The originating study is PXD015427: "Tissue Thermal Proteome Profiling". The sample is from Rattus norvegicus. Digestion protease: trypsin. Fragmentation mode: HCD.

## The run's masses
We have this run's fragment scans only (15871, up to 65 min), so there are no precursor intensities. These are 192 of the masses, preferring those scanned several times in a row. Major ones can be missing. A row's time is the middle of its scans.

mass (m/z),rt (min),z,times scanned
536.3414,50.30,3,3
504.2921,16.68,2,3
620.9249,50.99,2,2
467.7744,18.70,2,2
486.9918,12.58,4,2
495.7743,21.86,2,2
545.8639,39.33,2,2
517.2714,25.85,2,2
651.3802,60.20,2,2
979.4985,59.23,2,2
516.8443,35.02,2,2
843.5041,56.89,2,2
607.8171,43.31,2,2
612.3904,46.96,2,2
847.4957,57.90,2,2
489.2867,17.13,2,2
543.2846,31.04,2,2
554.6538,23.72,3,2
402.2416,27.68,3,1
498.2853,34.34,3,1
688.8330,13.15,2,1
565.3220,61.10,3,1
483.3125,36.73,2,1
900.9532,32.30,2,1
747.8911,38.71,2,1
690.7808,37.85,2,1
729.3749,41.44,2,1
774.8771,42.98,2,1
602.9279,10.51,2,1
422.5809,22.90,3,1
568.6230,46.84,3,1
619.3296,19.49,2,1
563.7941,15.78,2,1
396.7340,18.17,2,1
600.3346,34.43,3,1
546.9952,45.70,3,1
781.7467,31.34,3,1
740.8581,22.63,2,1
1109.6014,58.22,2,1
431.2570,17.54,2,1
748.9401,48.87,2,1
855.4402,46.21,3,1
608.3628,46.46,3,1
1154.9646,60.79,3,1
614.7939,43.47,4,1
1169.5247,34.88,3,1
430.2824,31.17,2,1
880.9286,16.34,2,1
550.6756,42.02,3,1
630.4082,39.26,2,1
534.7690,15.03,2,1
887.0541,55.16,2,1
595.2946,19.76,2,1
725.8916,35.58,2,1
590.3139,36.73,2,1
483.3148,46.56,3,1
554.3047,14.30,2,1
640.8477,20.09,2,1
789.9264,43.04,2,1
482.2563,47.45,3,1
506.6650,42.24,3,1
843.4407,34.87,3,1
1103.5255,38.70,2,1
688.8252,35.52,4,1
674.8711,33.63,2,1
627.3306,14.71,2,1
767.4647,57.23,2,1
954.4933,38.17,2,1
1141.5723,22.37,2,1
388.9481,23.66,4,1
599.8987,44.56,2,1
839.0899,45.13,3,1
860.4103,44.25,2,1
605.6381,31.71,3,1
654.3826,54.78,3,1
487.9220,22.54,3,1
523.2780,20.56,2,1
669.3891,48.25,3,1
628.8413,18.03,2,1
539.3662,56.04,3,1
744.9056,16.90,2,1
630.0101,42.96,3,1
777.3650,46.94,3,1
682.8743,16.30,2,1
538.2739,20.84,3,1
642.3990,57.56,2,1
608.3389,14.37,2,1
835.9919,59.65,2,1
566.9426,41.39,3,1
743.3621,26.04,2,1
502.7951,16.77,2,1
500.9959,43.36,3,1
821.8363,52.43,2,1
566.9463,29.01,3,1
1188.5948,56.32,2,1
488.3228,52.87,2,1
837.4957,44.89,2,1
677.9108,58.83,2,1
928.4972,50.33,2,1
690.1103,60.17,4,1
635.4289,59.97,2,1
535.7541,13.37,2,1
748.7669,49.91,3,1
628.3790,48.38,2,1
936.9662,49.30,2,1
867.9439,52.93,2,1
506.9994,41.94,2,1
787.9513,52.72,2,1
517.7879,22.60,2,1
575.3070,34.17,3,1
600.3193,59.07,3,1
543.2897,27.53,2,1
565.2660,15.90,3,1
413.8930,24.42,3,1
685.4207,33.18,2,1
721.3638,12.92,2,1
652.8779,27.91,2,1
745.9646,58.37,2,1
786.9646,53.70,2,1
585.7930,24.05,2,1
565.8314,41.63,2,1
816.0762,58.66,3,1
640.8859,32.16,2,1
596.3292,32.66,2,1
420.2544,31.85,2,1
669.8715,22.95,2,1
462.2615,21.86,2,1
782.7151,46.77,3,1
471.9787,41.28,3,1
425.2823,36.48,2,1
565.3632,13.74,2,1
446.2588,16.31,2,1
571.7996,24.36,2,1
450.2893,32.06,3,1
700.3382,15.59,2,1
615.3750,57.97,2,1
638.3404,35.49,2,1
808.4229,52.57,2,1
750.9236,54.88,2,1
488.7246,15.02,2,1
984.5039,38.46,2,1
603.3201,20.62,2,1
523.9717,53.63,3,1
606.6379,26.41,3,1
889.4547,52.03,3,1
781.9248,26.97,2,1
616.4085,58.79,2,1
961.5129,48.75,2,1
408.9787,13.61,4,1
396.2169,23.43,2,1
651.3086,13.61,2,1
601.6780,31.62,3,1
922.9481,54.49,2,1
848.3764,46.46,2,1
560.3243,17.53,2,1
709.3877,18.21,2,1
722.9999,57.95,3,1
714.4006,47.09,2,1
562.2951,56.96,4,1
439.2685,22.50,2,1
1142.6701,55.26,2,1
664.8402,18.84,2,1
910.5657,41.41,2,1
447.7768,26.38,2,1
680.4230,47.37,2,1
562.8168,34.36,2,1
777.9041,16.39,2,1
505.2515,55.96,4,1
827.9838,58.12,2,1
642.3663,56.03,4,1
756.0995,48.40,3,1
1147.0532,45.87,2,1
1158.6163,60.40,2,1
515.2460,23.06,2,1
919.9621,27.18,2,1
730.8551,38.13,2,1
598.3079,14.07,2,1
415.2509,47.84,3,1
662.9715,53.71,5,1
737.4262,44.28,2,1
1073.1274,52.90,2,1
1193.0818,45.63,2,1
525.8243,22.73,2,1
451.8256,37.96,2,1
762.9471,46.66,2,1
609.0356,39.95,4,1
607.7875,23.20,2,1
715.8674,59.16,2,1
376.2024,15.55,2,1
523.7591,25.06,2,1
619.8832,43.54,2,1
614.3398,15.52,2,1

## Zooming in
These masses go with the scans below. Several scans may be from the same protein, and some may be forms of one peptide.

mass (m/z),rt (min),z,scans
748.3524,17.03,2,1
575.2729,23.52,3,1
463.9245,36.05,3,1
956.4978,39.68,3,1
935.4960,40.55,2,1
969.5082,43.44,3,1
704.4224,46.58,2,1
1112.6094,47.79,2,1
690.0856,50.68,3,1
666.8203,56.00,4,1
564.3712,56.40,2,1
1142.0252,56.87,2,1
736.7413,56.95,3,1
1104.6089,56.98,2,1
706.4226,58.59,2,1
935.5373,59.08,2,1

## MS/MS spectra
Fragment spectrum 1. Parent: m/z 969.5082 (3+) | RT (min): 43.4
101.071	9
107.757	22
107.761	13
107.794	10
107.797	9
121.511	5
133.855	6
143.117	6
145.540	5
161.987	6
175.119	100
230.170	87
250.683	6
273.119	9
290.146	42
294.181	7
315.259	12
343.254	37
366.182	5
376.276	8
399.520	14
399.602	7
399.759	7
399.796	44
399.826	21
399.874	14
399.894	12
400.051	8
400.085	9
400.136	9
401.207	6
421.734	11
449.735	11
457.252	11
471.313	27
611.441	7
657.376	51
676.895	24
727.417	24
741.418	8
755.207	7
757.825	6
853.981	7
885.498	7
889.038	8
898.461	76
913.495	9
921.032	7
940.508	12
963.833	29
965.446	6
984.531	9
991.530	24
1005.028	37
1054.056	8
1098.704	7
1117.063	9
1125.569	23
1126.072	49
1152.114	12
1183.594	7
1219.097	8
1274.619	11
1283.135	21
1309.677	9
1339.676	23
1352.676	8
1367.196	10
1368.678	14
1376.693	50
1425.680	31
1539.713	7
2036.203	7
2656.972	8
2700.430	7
Proposed sequence: (tmt)-LQADQGAAVLREPATEEPPVVSEDR (secure, 99%)
From: Phosphatidylinositol 4-kinase type 2-beta (Pi4k2b, Q5XIL2)
Fragment matches:
- y1, 175.12
- cleaved tag, 230.17
- y8, 898.46
- b4, 657.38
- y21++ 13C, 1126.07
- y2, 290.15
- b17++, 1005.03
- b1, 343.25
- y13, 1425.68
- p-NH3+++, 963.83
- b2, 471.31
- b11++, 676.90
- y21++, 1125.57
- a1, 315.26
- b16++, 940.51
- y8++, 449.74
- y21-NH3++, 1117.06
- y2-NH3, 273.12
- b8, 984.53
- b7, 913.50
- imm Q, 101.07
- b12++, 741.42
- internal-PPV, 294.18
- a7, 885.50
- y7++, 401.21

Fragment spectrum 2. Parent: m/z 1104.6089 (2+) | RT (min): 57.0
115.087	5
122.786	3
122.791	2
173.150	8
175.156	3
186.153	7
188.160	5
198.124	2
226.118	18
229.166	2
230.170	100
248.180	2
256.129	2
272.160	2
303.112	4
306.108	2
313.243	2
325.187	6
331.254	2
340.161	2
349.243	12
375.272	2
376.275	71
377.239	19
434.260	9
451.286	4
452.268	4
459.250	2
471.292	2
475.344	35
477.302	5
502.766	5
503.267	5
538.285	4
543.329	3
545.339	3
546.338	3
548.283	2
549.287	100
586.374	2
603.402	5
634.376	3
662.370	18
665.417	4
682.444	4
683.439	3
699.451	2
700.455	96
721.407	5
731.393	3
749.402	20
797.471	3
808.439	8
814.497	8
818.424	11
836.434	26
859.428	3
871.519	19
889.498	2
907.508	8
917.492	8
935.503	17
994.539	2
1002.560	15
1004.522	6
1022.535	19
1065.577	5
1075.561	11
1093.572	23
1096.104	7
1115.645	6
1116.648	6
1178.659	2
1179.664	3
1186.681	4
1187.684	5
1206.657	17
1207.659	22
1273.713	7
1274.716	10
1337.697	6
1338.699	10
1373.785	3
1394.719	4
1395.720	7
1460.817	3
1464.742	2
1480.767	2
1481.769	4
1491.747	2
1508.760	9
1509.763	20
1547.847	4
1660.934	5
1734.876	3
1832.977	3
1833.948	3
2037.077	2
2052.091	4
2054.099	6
Proposed sequence: (tmt)-FGDLSSVSAIMGNPQVK(tmt) (secure, 99%)
From: 0 beta-2 globin (0 beta-2 globin, Q62670)
Fragment matches:
- b3, 549.29
- cleaved tag, 230.17
- y4, 700.46
- y1, 376.28
- y2, 475.34
- b6, 836.43
- b9, 1093.57
- b10 13C, 1207.66
- b5, 749.40
- b8, 1022.54
- b1, 377.24
- y6, 871.52
- internal-PQ, 226.12
- b4, 662.37
- b7, 935.50
- b10, 1206.66
- y7, 1002.56
- a1, 349.24
- b6-H2O, 818.42
- b9-H2O, 1075.56
- y10 13C, 1274.72
- b13, 1508.76
- b2, 434.26
- y5, 814.50
- a7, 907.51
- a6, 808.44
- b7-H2O, 917.49
- p-NH3++, 1096.10
- y10, 1273.71
- b8-H2O, 1004.52
- y8 13C, 1116.65
- internal-PQV, 325.19
- y8, 1115.65
- b11, 1337.70
- y3, 603.40
- y12-H2O++, 721.41
- a9, 1065.58
- y9 13C, 1187.68
- y4-H2O, 682.44
- b12, 1394.72
- y9, 1186.68
- internal-MGN, 303.11
- y5-NH3, 797.47
- a4, 634.38
- b5-H2O, 731.39
- a10 13C, 1179.66
- y3-NH3, 586.37
- a10, 1178.66
- a13, 1480.77
- internal-PQ-CO, 198.12
- a8, 994.54
- internal-NPQ, 340.16
- b13-NH3, 1491.75
- internal-SAI, 272.16

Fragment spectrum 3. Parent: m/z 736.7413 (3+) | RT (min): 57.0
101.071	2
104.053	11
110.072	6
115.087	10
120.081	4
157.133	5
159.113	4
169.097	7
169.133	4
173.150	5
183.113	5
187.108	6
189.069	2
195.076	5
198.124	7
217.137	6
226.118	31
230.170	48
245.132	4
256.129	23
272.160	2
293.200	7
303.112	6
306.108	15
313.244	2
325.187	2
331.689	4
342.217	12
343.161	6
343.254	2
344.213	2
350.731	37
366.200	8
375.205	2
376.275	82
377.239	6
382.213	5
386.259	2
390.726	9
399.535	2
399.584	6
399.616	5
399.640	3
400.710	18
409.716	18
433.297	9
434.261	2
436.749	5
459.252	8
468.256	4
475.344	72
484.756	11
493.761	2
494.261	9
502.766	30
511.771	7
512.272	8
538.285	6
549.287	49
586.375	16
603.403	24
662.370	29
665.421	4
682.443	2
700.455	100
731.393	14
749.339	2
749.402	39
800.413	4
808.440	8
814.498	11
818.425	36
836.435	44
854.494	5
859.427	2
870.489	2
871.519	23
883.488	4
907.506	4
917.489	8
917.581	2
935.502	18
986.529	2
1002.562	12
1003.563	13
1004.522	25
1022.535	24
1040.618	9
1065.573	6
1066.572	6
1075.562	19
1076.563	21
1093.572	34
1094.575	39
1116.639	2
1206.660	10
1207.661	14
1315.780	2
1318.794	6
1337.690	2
The same neutral mass as scan 2, in a different charge state and at about the same time. The peaks in common include that scan's b11, y1, y2, y3, y4, y5, y6 and y7.
Proposed sequence: (tmt)-FGDLSSVSAIMGNPQVK(tmt) (secure, 99%)
From: 0 beta-2 globin (0 beta-2 globin, Q62670)
Fragment matches:
- y4, 700.46
- y1, 376.28
- y2, 475.34
- b3, 549.29
- cleaved tag, 230.17
- b6, 836.44
- b9 13C, 1094.58
- b5, 749.40
- y4++, 350.73
- b6-H2O, 818.43
- b9, 1093.57
- internal-PQ, 226.12
- b4, 662.37
- b8-H2O, 1004.52
- b8, 1022.54
- y3, 603.40
- y6, 871.52
- b9-H2O 13C, 1076.56
- b9-H2O, 1075.56
- b7, 935.50
- y3-NH3, 586.38
- b10 13C, 1207.66
- b5-H2O, 731.39
- y7 13C, 1003.56
- y4-NH3++, 342.22
- y7, 1002.56
- y5, 814.50
- imm M, 104.05
- b10, 1206.66
- a6, 808.44
- b7-H2O, 917.49
- internal-PQ-CO, 198.12
- internal-SV-H2O, 169.10
- internal-IM-CO, 217.14
- internal-SV, 187.11
- a9 13C, 1066.57
- b1, 377.24
- internal-MGN, 303.11
- a9, 1065.57
- y6-NH3, 854.49
- internal-IM, 245.13
- a7, 907.51
- imm F, 120.08
- internal-SV-CO, 159.11
- internal-SAI, 272.16
- y4-H2O, 682.44
- internal-PQV, 325.19
- b11, 1337.69
- imm Q, 101.07
- internal-MG, 189.07
- b2, 434.26

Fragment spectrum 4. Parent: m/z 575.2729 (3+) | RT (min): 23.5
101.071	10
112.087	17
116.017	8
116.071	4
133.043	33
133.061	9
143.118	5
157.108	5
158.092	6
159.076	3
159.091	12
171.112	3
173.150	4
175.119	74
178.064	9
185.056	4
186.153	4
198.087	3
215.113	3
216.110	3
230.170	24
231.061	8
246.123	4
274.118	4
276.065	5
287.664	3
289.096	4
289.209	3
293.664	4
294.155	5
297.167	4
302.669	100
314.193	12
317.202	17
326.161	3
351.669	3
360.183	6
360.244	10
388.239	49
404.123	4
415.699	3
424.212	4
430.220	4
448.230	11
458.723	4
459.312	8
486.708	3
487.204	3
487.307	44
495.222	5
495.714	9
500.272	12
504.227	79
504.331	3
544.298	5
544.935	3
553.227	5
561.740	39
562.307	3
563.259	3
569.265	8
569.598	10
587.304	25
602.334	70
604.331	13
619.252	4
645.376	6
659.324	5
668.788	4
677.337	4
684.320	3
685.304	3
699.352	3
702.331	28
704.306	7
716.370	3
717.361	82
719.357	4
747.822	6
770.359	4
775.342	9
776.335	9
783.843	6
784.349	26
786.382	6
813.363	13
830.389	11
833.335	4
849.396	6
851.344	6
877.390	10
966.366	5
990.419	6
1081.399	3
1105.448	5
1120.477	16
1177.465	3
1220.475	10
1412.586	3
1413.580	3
Proposed sequence: (tmt)-SAVDDC(cam)QDSWRR (secure, 99%)
From: 6-phosphogluconate dehydrogenase, decarboxylating (Pgd, P85968)
Fragment matches:
- y4++, 302.67
- b5, 717.36
- y7++, 504.23
- y1, 175.12
- b4, 602.33
- b2, 388.24
- b3, 487.31
- y8++, 561.74
- imm C(cam), 133.04
- y5-NH3, 702.33
- y4-NH3, 587.30
- cleaved tag, 230.17
- b1, 317.20
- imm R-NH3, 112.09
- b8, 1120.48
- y4, 604.33
- imm W, 159.09
- y3-NH3, 500.27
- y2-NH3, 314.19
- y6-NH3, 830.39
- p-NH3+++, 569.60
- imm Q, 101.07
- a2, 360.24
- b6, 877.39
- y9-NH3, 1220.48
- b11++, 775.34
- y7-NH3++, 495.71
- a3, 459.31
- internal-DD, 231.06
- p-H2O+++, 569.27
- y11++, 704.31
- a6, 849.40
- y1-NH3, 158.09
- y7-NH3, 990.42
- y5++, 360.18
- y8-NH3++, 553.23
- internal-DC(cam), 276.07
- y7-H2O++, 495.22
- y4-NH3++, 294.16
- internal-AV-CO, 143.12
- y8-NH3, 1105.45
- y1-H2O, 157.11
- internal-SW-CO, 246.12
- y6++, 424.21
- y5, 719.36
- internal-C(cam)Q, 289.10
- internal-DC(cam)Q, 404.12
- internal-SWR, 430.22
- y9++, 619.25
- y10++, 668.79
- internal-SW, 274.12
- y4-H2O++, 293.66
- y6-NH3++, 415.70
- a1, 289.21
- b5-H2O, 699.35
- internal-AV, 171.11
- y5-NH3++, 351.67

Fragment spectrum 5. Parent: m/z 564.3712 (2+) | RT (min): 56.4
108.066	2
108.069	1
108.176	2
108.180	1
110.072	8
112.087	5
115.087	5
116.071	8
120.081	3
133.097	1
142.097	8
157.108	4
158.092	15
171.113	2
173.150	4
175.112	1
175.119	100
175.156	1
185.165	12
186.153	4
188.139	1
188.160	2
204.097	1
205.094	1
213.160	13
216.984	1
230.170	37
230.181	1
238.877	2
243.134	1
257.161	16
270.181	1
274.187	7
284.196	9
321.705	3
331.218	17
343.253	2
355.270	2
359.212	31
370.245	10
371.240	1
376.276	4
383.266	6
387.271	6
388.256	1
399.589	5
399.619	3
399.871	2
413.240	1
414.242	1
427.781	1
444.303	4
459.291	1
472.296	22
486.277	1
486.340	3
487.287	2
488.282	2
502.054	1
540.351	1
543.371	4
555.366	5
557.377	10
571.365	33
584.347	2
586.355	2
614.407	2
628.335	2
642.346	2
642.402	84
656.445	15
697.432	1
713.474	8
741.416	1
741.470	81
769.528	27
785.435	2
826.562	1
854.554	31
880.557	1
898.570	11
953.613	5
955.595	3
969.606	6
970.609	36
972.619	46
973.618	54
Proposed sequence: (tmt)-ELVAVLVR (secure, 99%)
From: Cytochrome P450 1B1 (Cyp1b1, Q64678)
Fragment matches:
- y1, 175.12
- b4, 642.40
- b5, 741.47
- cleaved tag, 230.17
- b3, 571.37
- b1, 359.21
- b6, 854.55
- y7, 769.53
- b2, 472.30
- a1, 331.22
- y2-NH3, 257.16
- y1-NH3, 158.09
- y6, 656.45
- internal-LV, 213.16
- internal-LV-CO, 185.17
- y3-NH3, 370.25
- y5, 557.38
- internal-LVA, 284.20
- a5, 713.47
- y2, 274.19
- internal-LVAV, 383.27
- y3, 387.27
- imm R-NH3, 112.09
- p-H2O++, 555.37
- a2, 444.30
- a3, 543.37
- y1-H2O, 157.11
- y4, 486.34
- internal-VA, 171.11
- a4, 614.41
- internal-VAV, 270.18
- a6, 826.56
- y5-NH3, 540.35

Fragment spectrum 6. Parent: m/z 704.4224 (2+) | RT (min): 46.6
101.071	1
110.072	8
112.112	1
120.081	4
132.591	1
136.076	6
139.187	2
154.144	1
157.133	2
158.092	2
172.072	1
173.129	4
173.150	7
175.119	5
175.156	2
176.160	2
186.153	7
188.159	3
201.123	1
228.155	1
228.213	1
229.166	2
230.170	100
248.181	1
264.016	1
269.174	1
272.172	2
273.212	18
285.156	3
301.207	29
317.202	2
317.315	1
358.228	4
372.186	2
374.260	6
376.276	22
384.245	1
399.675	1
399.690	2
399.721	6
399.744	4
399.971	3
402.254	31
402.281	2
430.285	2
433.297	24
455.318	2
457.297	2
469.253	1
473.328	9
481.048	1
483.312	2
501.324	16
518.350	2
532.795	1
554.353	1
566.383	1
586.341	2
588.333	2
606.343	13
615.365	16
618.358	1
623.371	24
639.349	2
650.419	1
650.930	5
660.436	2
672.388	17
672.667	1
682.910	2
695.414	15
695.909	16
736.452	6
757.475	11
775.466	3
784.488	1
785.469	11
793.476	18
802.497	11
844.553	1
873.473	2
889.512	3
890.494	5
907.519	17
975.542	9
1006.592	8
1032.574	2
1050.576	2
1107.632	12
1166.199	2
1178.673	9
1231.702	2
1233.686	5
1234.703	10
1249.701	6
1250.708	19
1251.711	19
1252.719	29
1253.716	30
Proposed sequence: (tmt)-ATVNGLW(kyn)GK(tmt) (probable, 90%)
From: 0 beta-2 globin (0 beta-2 globin, Q62670)
Fragment matches:
- cleaved tag, 230.17
- b2, 402.25
- b1, 301.21
- y3, 623.37
- y2, 433.30
- y1, 376.28
- a1, 273.21
- y5, 793.48
- b5, 672.39
- y6, 907.52
- b4, 615.37
- p-NH3++, 695.91
- b3, 501.32
- p-H2O++, 695.41
- y3-NH3, 606.34
- y8, 1107.63
- a6, 757.48
- b6, 785.47
- b7, 975.54
- a3, 473.33
- y7, 1006.59
- a2, 374.26
- y4, 736.45
- y6-NH3, 890.49
- internal-TV-CO, 173.13
- internal-NGL, 285.16
- b3-H2O, 483.31
- internal-TVNG, 372.19
- b8, 1032.57
- b2-H2O, 384.25
- internal-NG, 172.07
- internal-TV, 201.12

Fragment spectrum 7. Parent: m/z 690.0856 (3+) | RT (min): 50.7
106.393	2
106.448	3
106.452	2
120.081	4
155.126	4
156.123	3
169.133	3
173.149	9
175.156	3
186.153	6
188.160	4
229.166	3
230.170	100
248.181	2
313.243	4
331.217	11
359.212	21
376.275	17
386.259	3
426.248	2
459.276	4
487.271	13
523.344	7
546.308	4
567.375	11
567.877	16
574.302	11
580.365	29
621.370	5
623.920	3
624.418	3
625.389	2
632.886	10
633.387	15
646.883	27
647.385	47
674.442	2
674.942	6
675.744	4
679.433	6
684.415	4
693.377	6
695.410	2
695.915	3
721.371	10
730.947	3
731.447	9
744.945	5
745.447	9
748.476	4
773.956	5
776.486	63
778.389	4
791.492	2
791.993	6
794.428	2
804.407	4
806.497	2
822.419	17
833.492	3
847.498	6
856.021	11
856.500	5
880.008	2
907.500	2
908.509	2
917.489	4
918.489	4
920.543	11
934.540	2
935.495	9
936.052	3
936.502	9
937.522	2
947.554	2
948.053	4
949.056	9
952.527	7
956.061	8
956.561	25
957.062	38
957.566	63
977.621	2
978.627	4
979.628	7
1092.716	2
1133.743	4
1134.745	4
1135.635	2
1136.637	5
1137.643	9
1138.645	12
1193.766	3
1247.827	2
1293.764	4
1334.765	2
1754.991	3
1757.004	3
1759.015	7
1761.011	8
Proposed sequence: (tmt)-EQSFTIK(tmt)PVGFK(tmt) (secure, 99%)
From: Integrin beta-3 (Itgb3, Q8R2H2)
Fragment matches:
- cleaved tag, 230.17
- y5, 776.49
- y3, 580.37
- b7++, 646.88
- b1, 359.21
- y1, 376.28
- b5, 822.42
- y6++ 13C, 567.88
- b2, 487.27
- a1, 331.22
- b3, 574.30
- y6++, 567.38
- b4, 721.37
- b6 13C, 936.50
- b6, 935.50
- y2, 523.34
- y4, 679.43
- a4, 693.38
- b9++, 744.95
- p-NH3+++, 684.42
- y6 13C, 1134.75
- b5-H2O, 804.41
- y6, 1133.74
- imm F, 120.08
- b6-H2O 13C, 918.49
- a2, 459.28
- b6-H2O, 917.49
- a3, 546.31
- y7++ 13C, 624.42
- y7++, 623.92
- b8++ 13C, 695.92
- a5, 794.43
- y8++, 674.44
- b8++, 695.41
- y10++, 791.49

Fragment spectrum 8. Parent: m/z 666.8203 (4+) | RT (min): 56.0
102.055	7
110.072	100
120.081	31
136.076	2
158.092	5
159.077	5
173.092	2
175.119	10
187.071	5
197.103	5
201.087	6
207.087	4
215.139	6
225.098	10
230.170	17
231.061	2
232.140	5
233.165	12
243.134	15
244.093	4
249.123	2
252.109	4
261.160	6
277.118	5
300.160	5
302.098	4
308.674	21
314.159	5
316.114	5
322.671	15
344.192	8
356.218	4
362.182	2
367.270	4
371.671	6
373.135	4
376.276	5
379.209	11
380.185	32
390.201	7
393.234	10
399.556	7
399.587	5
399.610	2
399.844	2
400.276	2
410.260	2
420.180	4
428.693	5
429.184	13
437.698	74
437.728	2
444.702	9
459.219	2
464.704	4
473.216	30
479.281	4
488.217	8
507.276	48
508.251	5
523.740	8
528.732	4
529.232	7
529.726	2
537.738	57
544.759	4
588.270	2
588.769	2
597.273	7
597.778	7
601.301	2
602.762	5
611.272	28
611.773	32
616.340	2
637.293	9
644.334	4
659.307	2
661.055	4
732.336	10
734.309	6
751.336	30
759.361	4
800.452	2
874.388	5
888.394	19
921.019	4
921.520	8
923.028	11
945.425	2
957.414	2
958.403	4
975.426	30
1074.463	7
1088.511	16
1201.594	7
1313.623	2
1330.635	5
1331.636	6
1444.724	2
Proposed sequence: (tmt)-YNHDDAEFLELLSHNEEFGR (secure, 99%)
From: Cytochrome P450 1B1 (Cyp1b1, Q64678)
Fragment matches:
- imm H, 110.07
- b5++, 437.70
- b7++, 537.74
- b2, 507.28
- b8++ 13C, 611.77
- b4++, 380.19
- imm F, 120.08
- b6++, 473.22
- y8, 975.43
- y6, 751.34
- b8++, 611.27
- y7, 888.39
- cleaved tag, 230.17
- y9, 1088.51
- b3++, 322.67
- internal-LE, 243.13
- b5-NH3++, 429.18
- internal-FL-CO, 233.17
- y3, 379.21
- internal-SH, 225.10
- b10++, 732.34
- b1, 393.23
- y1, 175.12
- y5, 637.29
- y7++, 444.70
- y8++, 488.22
- internal-EFL, 390.20
- y10, 1201.59
- b7, 1074.46
- imm E, 102.06
- y11 13C, 1331.64
- internal-FL, 261.16
- internal-AE, 201.09
- b4-NH3++, 371.67
- y6-NH3, 734.31
- internal-LE-CO, 215.14
- y11, 1330.64
- b5, 874.39
- internal-SH-CO, 197.10
- y1-NH3, 158.09
- internal-DA, 187.07
- b5-H2O++, 428.69
- b3-NH3++, 314.16
- b8-NH3++, 602.76
- y4, 508.25
- internal-EF, 277.12
- y2, 232.14
- internal-DAE, 316.11
- internal-DA-CO, 159.08
- b7-H2O++, 528.73
- internal-DDA, 302.10
- b4, 759.36
- b6-NH3++, 464.70
- a2, 479.28
- internal-NH, 252.11
- internal-LEL, 356.22
- b3, 644.33
- y9++, 544.76
- internal-SH-H2O, 207.09
- internal-NEE, 373.14
- internal-NE, 244.09
- y8-NH3, 958.40
- internal-DD, 231.06
- b6, 945.43
- y3-NH3, 362.18
- a3, 616.34
- y10++, 601.30
- internal-EF-CO, 249.12
- y8-H2O, 957.41
- imm Y, 136.08
- b9-NH3++, 659.31
- y11-NH3, 1313.62
- internal-AE-CO, 173.09

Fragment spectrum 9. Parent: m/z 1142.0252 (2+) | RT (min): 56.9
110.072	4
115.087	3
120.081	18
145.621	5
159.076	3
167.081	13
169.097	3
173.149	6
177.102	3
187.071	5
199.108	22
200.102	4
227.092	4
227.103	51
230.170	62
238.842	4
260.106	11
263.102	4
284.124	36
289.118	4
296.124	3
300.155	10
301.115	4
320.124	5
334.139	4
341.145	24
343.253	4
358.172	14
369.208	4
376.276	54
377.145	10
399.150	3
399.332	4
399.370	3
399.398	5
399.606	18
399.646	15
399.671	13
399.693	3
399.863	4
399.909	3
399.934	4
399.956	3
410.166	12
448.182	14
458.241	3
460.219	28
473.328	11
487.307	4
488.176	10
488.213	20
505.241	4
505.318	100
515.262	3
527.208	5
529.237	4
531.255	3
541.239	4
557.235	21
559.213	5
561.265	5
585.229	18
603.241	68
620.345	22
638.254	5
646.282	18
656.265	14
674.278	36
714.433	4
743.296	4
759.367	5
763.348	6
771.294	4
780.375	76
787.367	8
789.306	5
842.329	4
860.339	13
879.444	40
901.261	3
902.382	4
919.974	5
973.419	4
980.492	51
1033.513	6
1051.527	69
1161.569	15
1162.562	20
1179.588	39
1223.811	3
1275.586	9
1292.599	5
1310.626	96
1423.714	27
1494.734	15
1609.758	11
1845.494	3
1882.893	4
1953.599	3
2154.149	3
Proposed sequence: DAPEGGFDAIMQATVC(cam)DEK(tmt) (secure, 99%)
From: Integrin beta-3 (Itgb3, Q8R2H2)
Fragment matches:
- y2, 505.32
- y9, 1310.63
- y4, 780.38
- y7, 1051.53
- internal-PEGGFD, 603.24
- cleaved tag, 230.17
- y1, 376.28
- internal-PE, 227.10
- y6, 980.49
- y5, 879.44
- y8, 1179.59
- b3, 284.12
- b7, 674.28
- y10, 1423.71
- internal-PEGG, 341.15
- y3, 620.35
- internal-PE-CO, 199.11
- y8-NH3, 1162.56
- internal-PEGGF, 488.21
- a7, 646.28
- imm F, 120.08
- y8-H2O, 1161.57
- b7-H2O, 656.27
- b9, 860.34
- internal-MQ, 260.11
- internal-GGFD, 377.15
- internal-DAI, 300.16
- y7-H2O, 1033.51
- y4-NH3, 763.35
- b8, 789.31
- internal-GFD, 320.12
- b2, 187.07
- b6, 527.21
- internal-FDA, 334.14
- b9-H2O, 842.33
- b10, 973.42
- b8-H2O, 771.29
- y2-H2O, 487.31
- internal-FD, 263.10
- internal-QA, 200.10
- a2, 159.08
- internal-AP, 169.10

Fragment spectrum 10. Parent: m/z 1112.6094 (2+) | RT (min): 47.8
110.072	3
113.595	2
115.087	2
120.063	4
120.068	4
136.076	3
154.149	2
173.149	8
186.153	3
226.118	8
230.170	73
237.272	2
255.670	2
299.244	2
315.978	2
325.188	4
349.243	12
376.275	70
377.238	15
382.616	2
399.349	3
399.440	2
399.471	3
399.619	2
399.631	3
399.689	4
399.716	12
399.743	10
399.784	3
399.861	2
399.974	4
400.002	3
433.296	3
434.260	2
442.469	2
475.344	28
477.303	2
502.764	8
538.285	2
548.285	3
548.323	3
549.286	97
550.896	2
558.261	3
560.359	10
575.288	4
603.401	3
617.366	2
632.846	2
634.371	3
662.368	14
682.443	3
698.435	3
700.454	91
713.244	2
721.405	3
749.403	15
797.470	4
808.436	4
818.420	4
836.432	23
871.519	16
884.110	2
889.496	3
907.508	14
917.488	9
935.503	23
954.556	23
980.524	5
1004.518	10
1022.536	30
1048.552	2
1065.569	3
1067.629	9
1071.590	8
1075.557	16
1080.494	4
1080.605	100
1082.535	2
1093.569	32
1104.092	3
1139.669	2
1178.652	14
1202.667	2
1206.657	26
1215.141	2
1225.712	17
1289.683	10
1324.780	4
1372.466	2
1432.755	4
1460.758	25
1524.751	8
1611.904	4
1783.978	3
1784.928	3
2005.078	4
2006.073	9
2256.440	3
Compared with scan 2, this peptide measures about 16.00 Da heavier. Shared peaks include that scan's b8, b9, b10, y1, y2, y3, y4 and y6. Shifted by that mass: scan 2's b13 to 1524.75, y9 to 1202.67.
Proposed sequence: (tmt)-FGDLSSVSAIM(ox)GNPQVK(tmt) (secure, 99%)
From: 0 beta-2 globin (0 beta-2 globin, Q62670)
Fragment matches:
- p-CH4SO++, 1080.61
- b3, 549.29
- y4, 700.45
- cleaved tag, 230.17
- y1, 376.28
- b9, 1093.57
- b8, 1022.54
- y2, 475.34
- b10, 1206.66
- b13-CH4SO, 1460.76
- y7-CH4SO, 954.56
- b7, 935.50
- b6, 836.43
- y10-CH4SO, 1225.71
- y6, 871.52
- b9-H2O, 1075.56
- b5, 749.40
- b1, 377.24
- a7, 907.51
- b4, 662.37
- a1, 349.24
- b8-H2O, 1004.52
- b7-H2O, 917.49
- b13, 1524.75
- internal-PQ, 226.12
- a6, 808.44
- b6-H2O, 818.42
- y11-CH4SO, 1324.78
- y5-NH3, 797.47
- internal-PQV, 325.19
- y4-H2O, 682.44
- a5, 721.41
- a4, 634.37
- b16-CH4SO, 1784.93
- y3, 603.40
- a9, 1065.57
- y16-CH4SO, 1783.98
- p-NH3++, 1104.09
- b2, 434.26
- y9, 1202.67

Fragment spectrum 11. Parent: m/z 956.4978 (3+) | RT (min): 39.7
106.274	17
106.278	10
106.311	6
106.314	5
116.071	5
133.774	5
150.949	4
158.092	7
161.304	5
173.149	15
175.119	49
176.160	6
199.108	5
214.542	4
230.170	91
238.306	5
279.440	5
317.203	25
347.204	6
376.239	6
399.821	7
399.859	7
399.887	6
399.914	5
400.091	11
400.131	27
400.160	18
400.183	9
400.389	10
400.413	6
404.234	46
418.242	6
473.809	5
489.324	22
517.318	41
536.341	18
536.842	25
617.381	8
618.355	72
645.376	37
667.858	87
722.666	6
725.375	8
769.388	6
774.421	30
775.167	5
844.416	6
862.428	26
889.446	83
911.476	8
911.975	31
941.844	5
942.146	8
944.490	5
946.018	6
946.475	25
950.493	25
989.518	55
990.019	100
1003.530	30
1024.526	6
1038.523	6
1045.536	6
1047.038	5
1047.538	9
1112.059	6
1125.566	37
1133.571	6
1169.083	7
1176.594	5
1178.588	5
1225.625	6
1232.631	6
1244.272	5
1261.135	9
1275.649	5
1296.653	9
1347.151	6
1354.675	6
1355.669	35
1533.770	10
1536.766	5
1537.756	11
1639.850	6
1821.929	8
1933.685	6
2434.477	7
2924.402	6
Proposed sequence: (tmt)-SSIQEN(deam)GVSVVSDK(tmt)DEDSLAATR picked at isotope +1 (probable, 90%)
From: tRNA methyltransferase 10 homolog C (Trmt10c, Q5U2R4)
Fragment matches:
- y17++ 13C, 990.02
- cleaved tag, 230.17
- y10++, 667.86
- b6, 889.45
- y6, 618.36
- y17++, 989.52
- y1, 175.12
- b2, 404.23
- b3, 517.32
- b4, 645.38
- y15++ 13C, 911.98
- b5, 774.42
- y8, 862.43
- b1, 317.20
- b7, 946.48
- p-NH3+++, 950.49
- a3, 489.32
- y18++ 13C, 1047.54
- y11++, 725.38
- y15++, 911.48
- y15, 1821.93
- a4, 617.38
- y1-NH3, 158.09
- b8, 1045.54
- y4, 418.24
- a2, 376.24
- y18-NH3++, 1038.52
- y3, 347.20
- y8-H2O, 844.42
- y22++, 1275.65
- y12, 1536.77
- y18++, 1047.04

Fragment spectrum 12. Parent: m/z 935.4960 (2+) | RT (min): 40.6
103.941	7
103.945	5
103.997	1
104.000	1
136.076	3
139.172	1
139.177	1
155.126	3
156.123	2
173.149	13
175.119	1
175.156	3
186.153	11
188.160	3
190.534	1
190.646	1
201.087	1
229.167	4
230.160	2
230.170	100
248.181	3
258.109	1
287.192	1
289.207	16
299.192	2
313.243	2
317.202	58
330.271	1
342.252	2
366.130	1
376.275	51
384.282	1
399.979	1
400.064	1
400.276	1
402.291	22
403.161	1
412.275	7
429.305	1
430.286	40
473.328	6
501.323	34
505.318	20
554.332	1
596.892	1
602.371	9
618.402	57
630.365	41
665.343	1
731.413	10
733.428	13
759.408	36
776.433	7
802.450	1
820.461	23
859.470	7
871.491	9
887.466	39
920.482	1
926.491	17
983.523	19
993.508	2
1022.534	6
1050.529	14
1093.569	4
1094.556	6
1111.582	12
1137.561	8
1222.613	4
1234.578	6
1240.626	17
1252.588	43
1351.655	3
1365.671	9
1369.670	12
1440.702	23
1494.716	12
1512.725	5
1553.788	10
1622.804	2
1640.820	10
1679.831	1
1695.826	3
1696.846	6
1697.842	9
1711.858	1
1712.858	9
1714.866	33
Proposed sequence: (tmt)-SIAEEQYSDLEK(tmt) (secure, 99%)
From: Rho-associated protein kinase 2 (Rock2, Q62868)
Fragment matches:
- cleaved tag, 230.17
- b1, 317.20
- y3, 618.40
- y1, 376.28
- b9, 1252.59
- b4, 630.37
- b2, 430.29
- b6, 887.47
- b5, 759.41
- b3, 501.32
- y10, 1440.70
- y5, 820.46
- a2, 402.29
- y2, 505.32
- y6, 983.52
- p-H2O++, 926.49
- y8, 1240.63
- a1, 289.21
- b7, 1050.53
- y4, 733.43
- y7, 1111.58
- y9, 1369.67
- b11, 1494.72
- y11, 1553.79
- a5, 731.41
- b10, 1365.67
- a4, 602.37
- b8, 1137.56
- a6, 859.47
- b2-H2O, 412.28
- a7, 1022.53
- a3, 473.33
- y7-NH3, 1094.56
- b9-H2O, 1234.58
- y7-H2O, 1093.57
- y8-H2O, 1222.61
- y9-H2O, 1351.66
- imm Y, 136.08
- y5-H2O, 802.45
- internal-EQ, 258.11
- internal-AE, 201.09
- internal-YSD, 366.13

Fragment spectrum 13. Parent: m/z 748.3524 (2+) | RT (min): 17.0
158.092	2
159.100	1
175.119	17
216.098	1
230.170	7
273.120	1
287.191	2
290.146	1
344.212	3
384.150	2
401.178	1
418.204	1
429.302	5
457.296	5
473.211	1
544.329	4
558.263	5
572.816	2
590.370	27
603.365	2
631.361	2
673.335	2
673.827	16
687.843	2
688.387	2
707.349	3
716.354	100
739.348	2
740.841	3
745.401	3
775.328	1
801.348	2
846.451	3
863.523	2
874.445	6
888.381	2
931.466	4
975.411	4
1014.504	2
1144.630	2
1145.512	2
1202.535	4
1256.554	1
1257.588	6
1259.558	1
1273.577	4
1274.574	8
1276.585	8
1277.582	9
Proposed sequence: (tmt)-GGISSGGEGM(ox)QDR (secure, 99%)
From: A-kinase anchor protein 8 (Akap8, Q63014)
Fragment matches:
- p-CH4SO++, 716.35
- y1, 175.12
- cleaved tag, 230.17
- b12-CH4SO, 1257.59
- b8, 874.45
- b3, 457.30
- a3, 429.30
- y5-CH4SO, 558.26
- y10-CH4SO, 975.41
- b9, 931.47
- b4, 544.33
- b7, 745.40
- b2, 344.21
- a8, 846.45
- y1-NH3, 158.09
- b10-CH4SO, 1014.50
- b1, 287.19
- b5, 631.36
- p-H2O++, 739.35
- y9-CH4SO, 888.38
- y12-CH4SO, 1145.51
- a5, 603.37
- b6, 688.39
- y8-CH4SO, 801.35
- y3-NH3, 401.18
- y2-NH3, 273.12
- y3, 418.20
- y2, 290.15

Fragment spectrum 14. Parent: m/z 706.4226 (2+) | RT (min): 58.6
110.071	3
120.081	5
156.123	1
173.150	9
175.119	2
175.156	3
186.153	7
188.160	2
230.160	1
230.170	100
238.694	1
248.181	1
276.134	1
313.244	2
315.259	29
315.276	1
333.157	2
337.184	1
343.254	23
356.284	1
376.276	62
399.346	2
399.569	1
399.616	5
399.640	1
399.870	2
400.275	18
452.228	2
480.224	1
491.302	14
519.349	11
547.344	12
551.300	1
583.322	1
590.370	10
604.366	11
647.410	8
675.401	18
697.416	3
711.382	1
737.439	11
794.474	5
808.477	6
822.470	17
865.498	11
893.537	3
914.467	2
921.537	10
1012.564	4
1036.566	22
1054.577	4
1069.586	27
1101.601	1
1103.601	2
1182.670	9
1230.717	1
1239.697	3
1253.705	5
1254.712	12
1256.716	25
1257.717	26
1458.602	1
Proposed sequence: (tmt)-IGFGAFVDK(tmt) (secure, 99%)
From: Integrin beta-3 (Itgb3, Q8R2H2)
Fragment matches:
- cleaved tag, 230.17
- y1, 376.28
- a1, 315.26
- y8, 1069.59
- b1, 343.25
- b8, 1036.57
- b5, 675.40
- b2, 400.28
- b6, 822.47
- y2, 491.30
- b3, 547.34
- y4, 737.44
- y6, 865.50
- a3, 519.35
- b4, 604.37
- b7, 921.54
- y3, 590.37
- a5, 647.41
- y5, 808.48
- a6, 794.47
- imm F, 120.08
- y7, 1012.56
- p-H2O++, 697.42
- internal-GFGA, 333.16
- internal-FGA, 276.13

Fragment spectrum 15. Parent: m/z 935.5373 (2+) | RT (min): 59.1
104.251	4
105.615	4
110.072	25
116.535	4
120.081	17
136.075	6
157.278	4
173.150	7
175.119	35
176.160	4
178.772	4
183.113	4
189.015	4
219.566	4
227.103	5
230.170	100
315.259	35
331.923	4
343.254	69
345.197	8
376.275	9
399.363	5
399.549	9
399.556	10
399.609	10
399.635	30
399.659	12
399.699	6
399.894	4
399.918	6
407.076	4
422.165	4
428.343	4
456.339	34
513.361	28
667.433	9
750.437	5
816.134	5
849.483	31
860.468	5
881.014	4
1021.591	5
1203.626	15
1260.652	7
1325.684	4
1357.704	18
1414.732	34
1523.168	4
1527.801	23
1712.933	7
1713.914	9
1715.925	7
Proposed sequence: (tmt)-LLGPGPAADFLVSVER (probable, 90%)
From: Alpha-N-acetylglucosaminidase (Naglu, D3ZZL3)
Fragment matches:
- cleaved tag, 230.17
- b1, 343.25
- y1, 175.12
- a1, 315.26
- b2, 456.34
- y14, 1414.73
- y7, 849.48
- b3, 513.36
- y15, 1527.80
- y13, 1357.70
- imm F, 120.08
- y11, 1203.63
- b5, 667.43
- y12, 1260.65
- b9, 1021.59
- a2, 428.34

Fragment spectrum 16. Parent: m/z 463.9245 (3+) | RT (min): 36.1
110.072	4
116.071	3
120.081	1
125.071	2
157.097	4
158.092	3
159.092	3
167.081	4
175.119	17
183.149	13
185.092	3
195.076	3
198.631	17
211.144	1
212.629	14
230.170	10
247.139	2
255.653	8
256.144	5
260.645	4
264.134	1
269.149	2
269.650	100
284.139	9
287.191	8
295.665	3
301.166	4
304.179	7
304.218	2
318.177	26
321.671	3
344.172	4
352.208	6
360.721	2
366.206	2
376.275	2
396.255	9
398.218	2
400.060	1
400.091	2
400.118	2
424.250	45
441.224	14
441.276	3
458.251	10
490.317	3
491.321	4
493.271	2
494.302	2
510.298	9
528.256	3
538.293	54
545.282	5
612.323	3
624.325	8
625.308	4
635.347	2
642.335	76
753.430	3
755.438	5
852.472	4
Proposed sequence: (tmt)-GHNPLPSPWR (secure, 99%)
From: Glutamine--tRNA ligase (Qars1, Q66H61)
Fragment matches:
- b3++, 269.65
- y5, 642.34
- b3, 538.29
- b2, 424.25
- b4++, 318.18
- y1, 175.12
- y3-NH3, 441.22
- b2++, 212.63
- internal-PL-CO, 183.15
- cleaved tag, 230.17
- y3, 458.25
- a3, 510.30
- internal-PW, 284.14
- a2, 396.26
- y5-H2O, 624.33
- b1, 287.19
- internal-PW-CO, 256.14
- y4, 545.28
- internal-PS-CO, 157.10
- y2-NH3, 344.17
- internal-PS-H2O, 167.08
- y7, 852.47
- y5-NH3, 625.31
- imm H, 110.07
- b3-H2O++, 260.65
- y1-NH3, 158.09
- internal-PS, 185.09
- y4-NH3, 528.26
- y5++, 321.67
- imm W, 159.09
- b5-NH3++, 366.21
- b4, 635.35
- internal-PL, 211.14

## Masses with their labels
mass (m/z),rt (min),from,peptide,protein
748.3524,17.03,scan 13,(tmt)-GGISSGGEGM(ox)QDR,Akap8
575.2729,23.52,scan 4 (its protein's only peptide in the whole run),(tmt)-SAVDDC(cam)QDSWRR,Pgd (rests on one peptide)
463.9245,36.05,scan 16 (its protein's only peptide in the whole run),(tmt)-GHNPLPSPWR,Qars1 (rests on one peptide)
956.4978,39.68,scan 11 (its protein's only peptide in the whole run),(tmt)-SSIQEN(deam)GVSVVSDK(tmt)DEDSLAATR picked at isotope +1,Trmt10c (rests on one peptide)
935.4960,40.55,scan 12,(tmt)-SIAEEQYSDLEK(tmt),Rock2
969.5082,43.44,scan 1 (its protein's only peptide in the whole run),(tmt)-LQADQGAAVLREPATEEPPVVSEDR,Pi4k2b (rests on one peptide)
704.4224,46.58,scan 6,(tmt)-ATVNGLW(kyn)GK(tmt),0 beta-2 globin
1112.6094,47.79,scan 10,(tmt)-FGDLSSVSAIM(ox)GNPQVK(tmt),0 beta-2 globin
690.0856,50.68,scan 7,(tmt)-EQSFTIK(tmt)PVGFK(tmt),Itgb3
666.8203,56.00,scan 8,(tmt)-YNHDDAEFLELLSHNEEFGR,Cyp1b1
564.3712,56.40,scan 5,(tmt)-ELVAVLVR,Cyp1b1
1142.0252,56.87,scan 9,DAPEGGFDAIMQATVC(cam)DEK(tmt),Itgb3
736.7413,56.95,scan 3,(tmt)-FGDLSSVSAIMGNPQVK(tmt),0 beta-2 globin
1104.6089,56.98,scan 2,(tmt)-FGDLSSVSAIMGNPQVK(tmt),0 beta-2 globin
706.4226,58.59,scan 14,(tmt)-IGFGAFVDK(tmt),Itgb3
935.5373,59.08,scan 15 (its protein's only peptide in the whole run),(tmt)-LLGPGPAADFLVSVER,Naglu (rests on one peptide)

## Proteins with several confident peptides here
- Scans 2, 3, 6 and 10: 2 peptides of 0 beta-2 globin (0 beta-2 globin, Q62670). These scans cover residues 10-18 and 46-62 of its 147 residues.
- Scans 5 and 8: 2 peptides of Cytochrome P450 1B1 (Cyp1b1, Q64678). These scans cover residues 176-183 and 214-233 of its 543 residues.
- Scans 7, 9 and 14: 3 peptides of Integrin beta-3 (Itgb3, Q8R2H2). These scans cover residues 176-184, 242-260 and 436-447 of its 787 residues.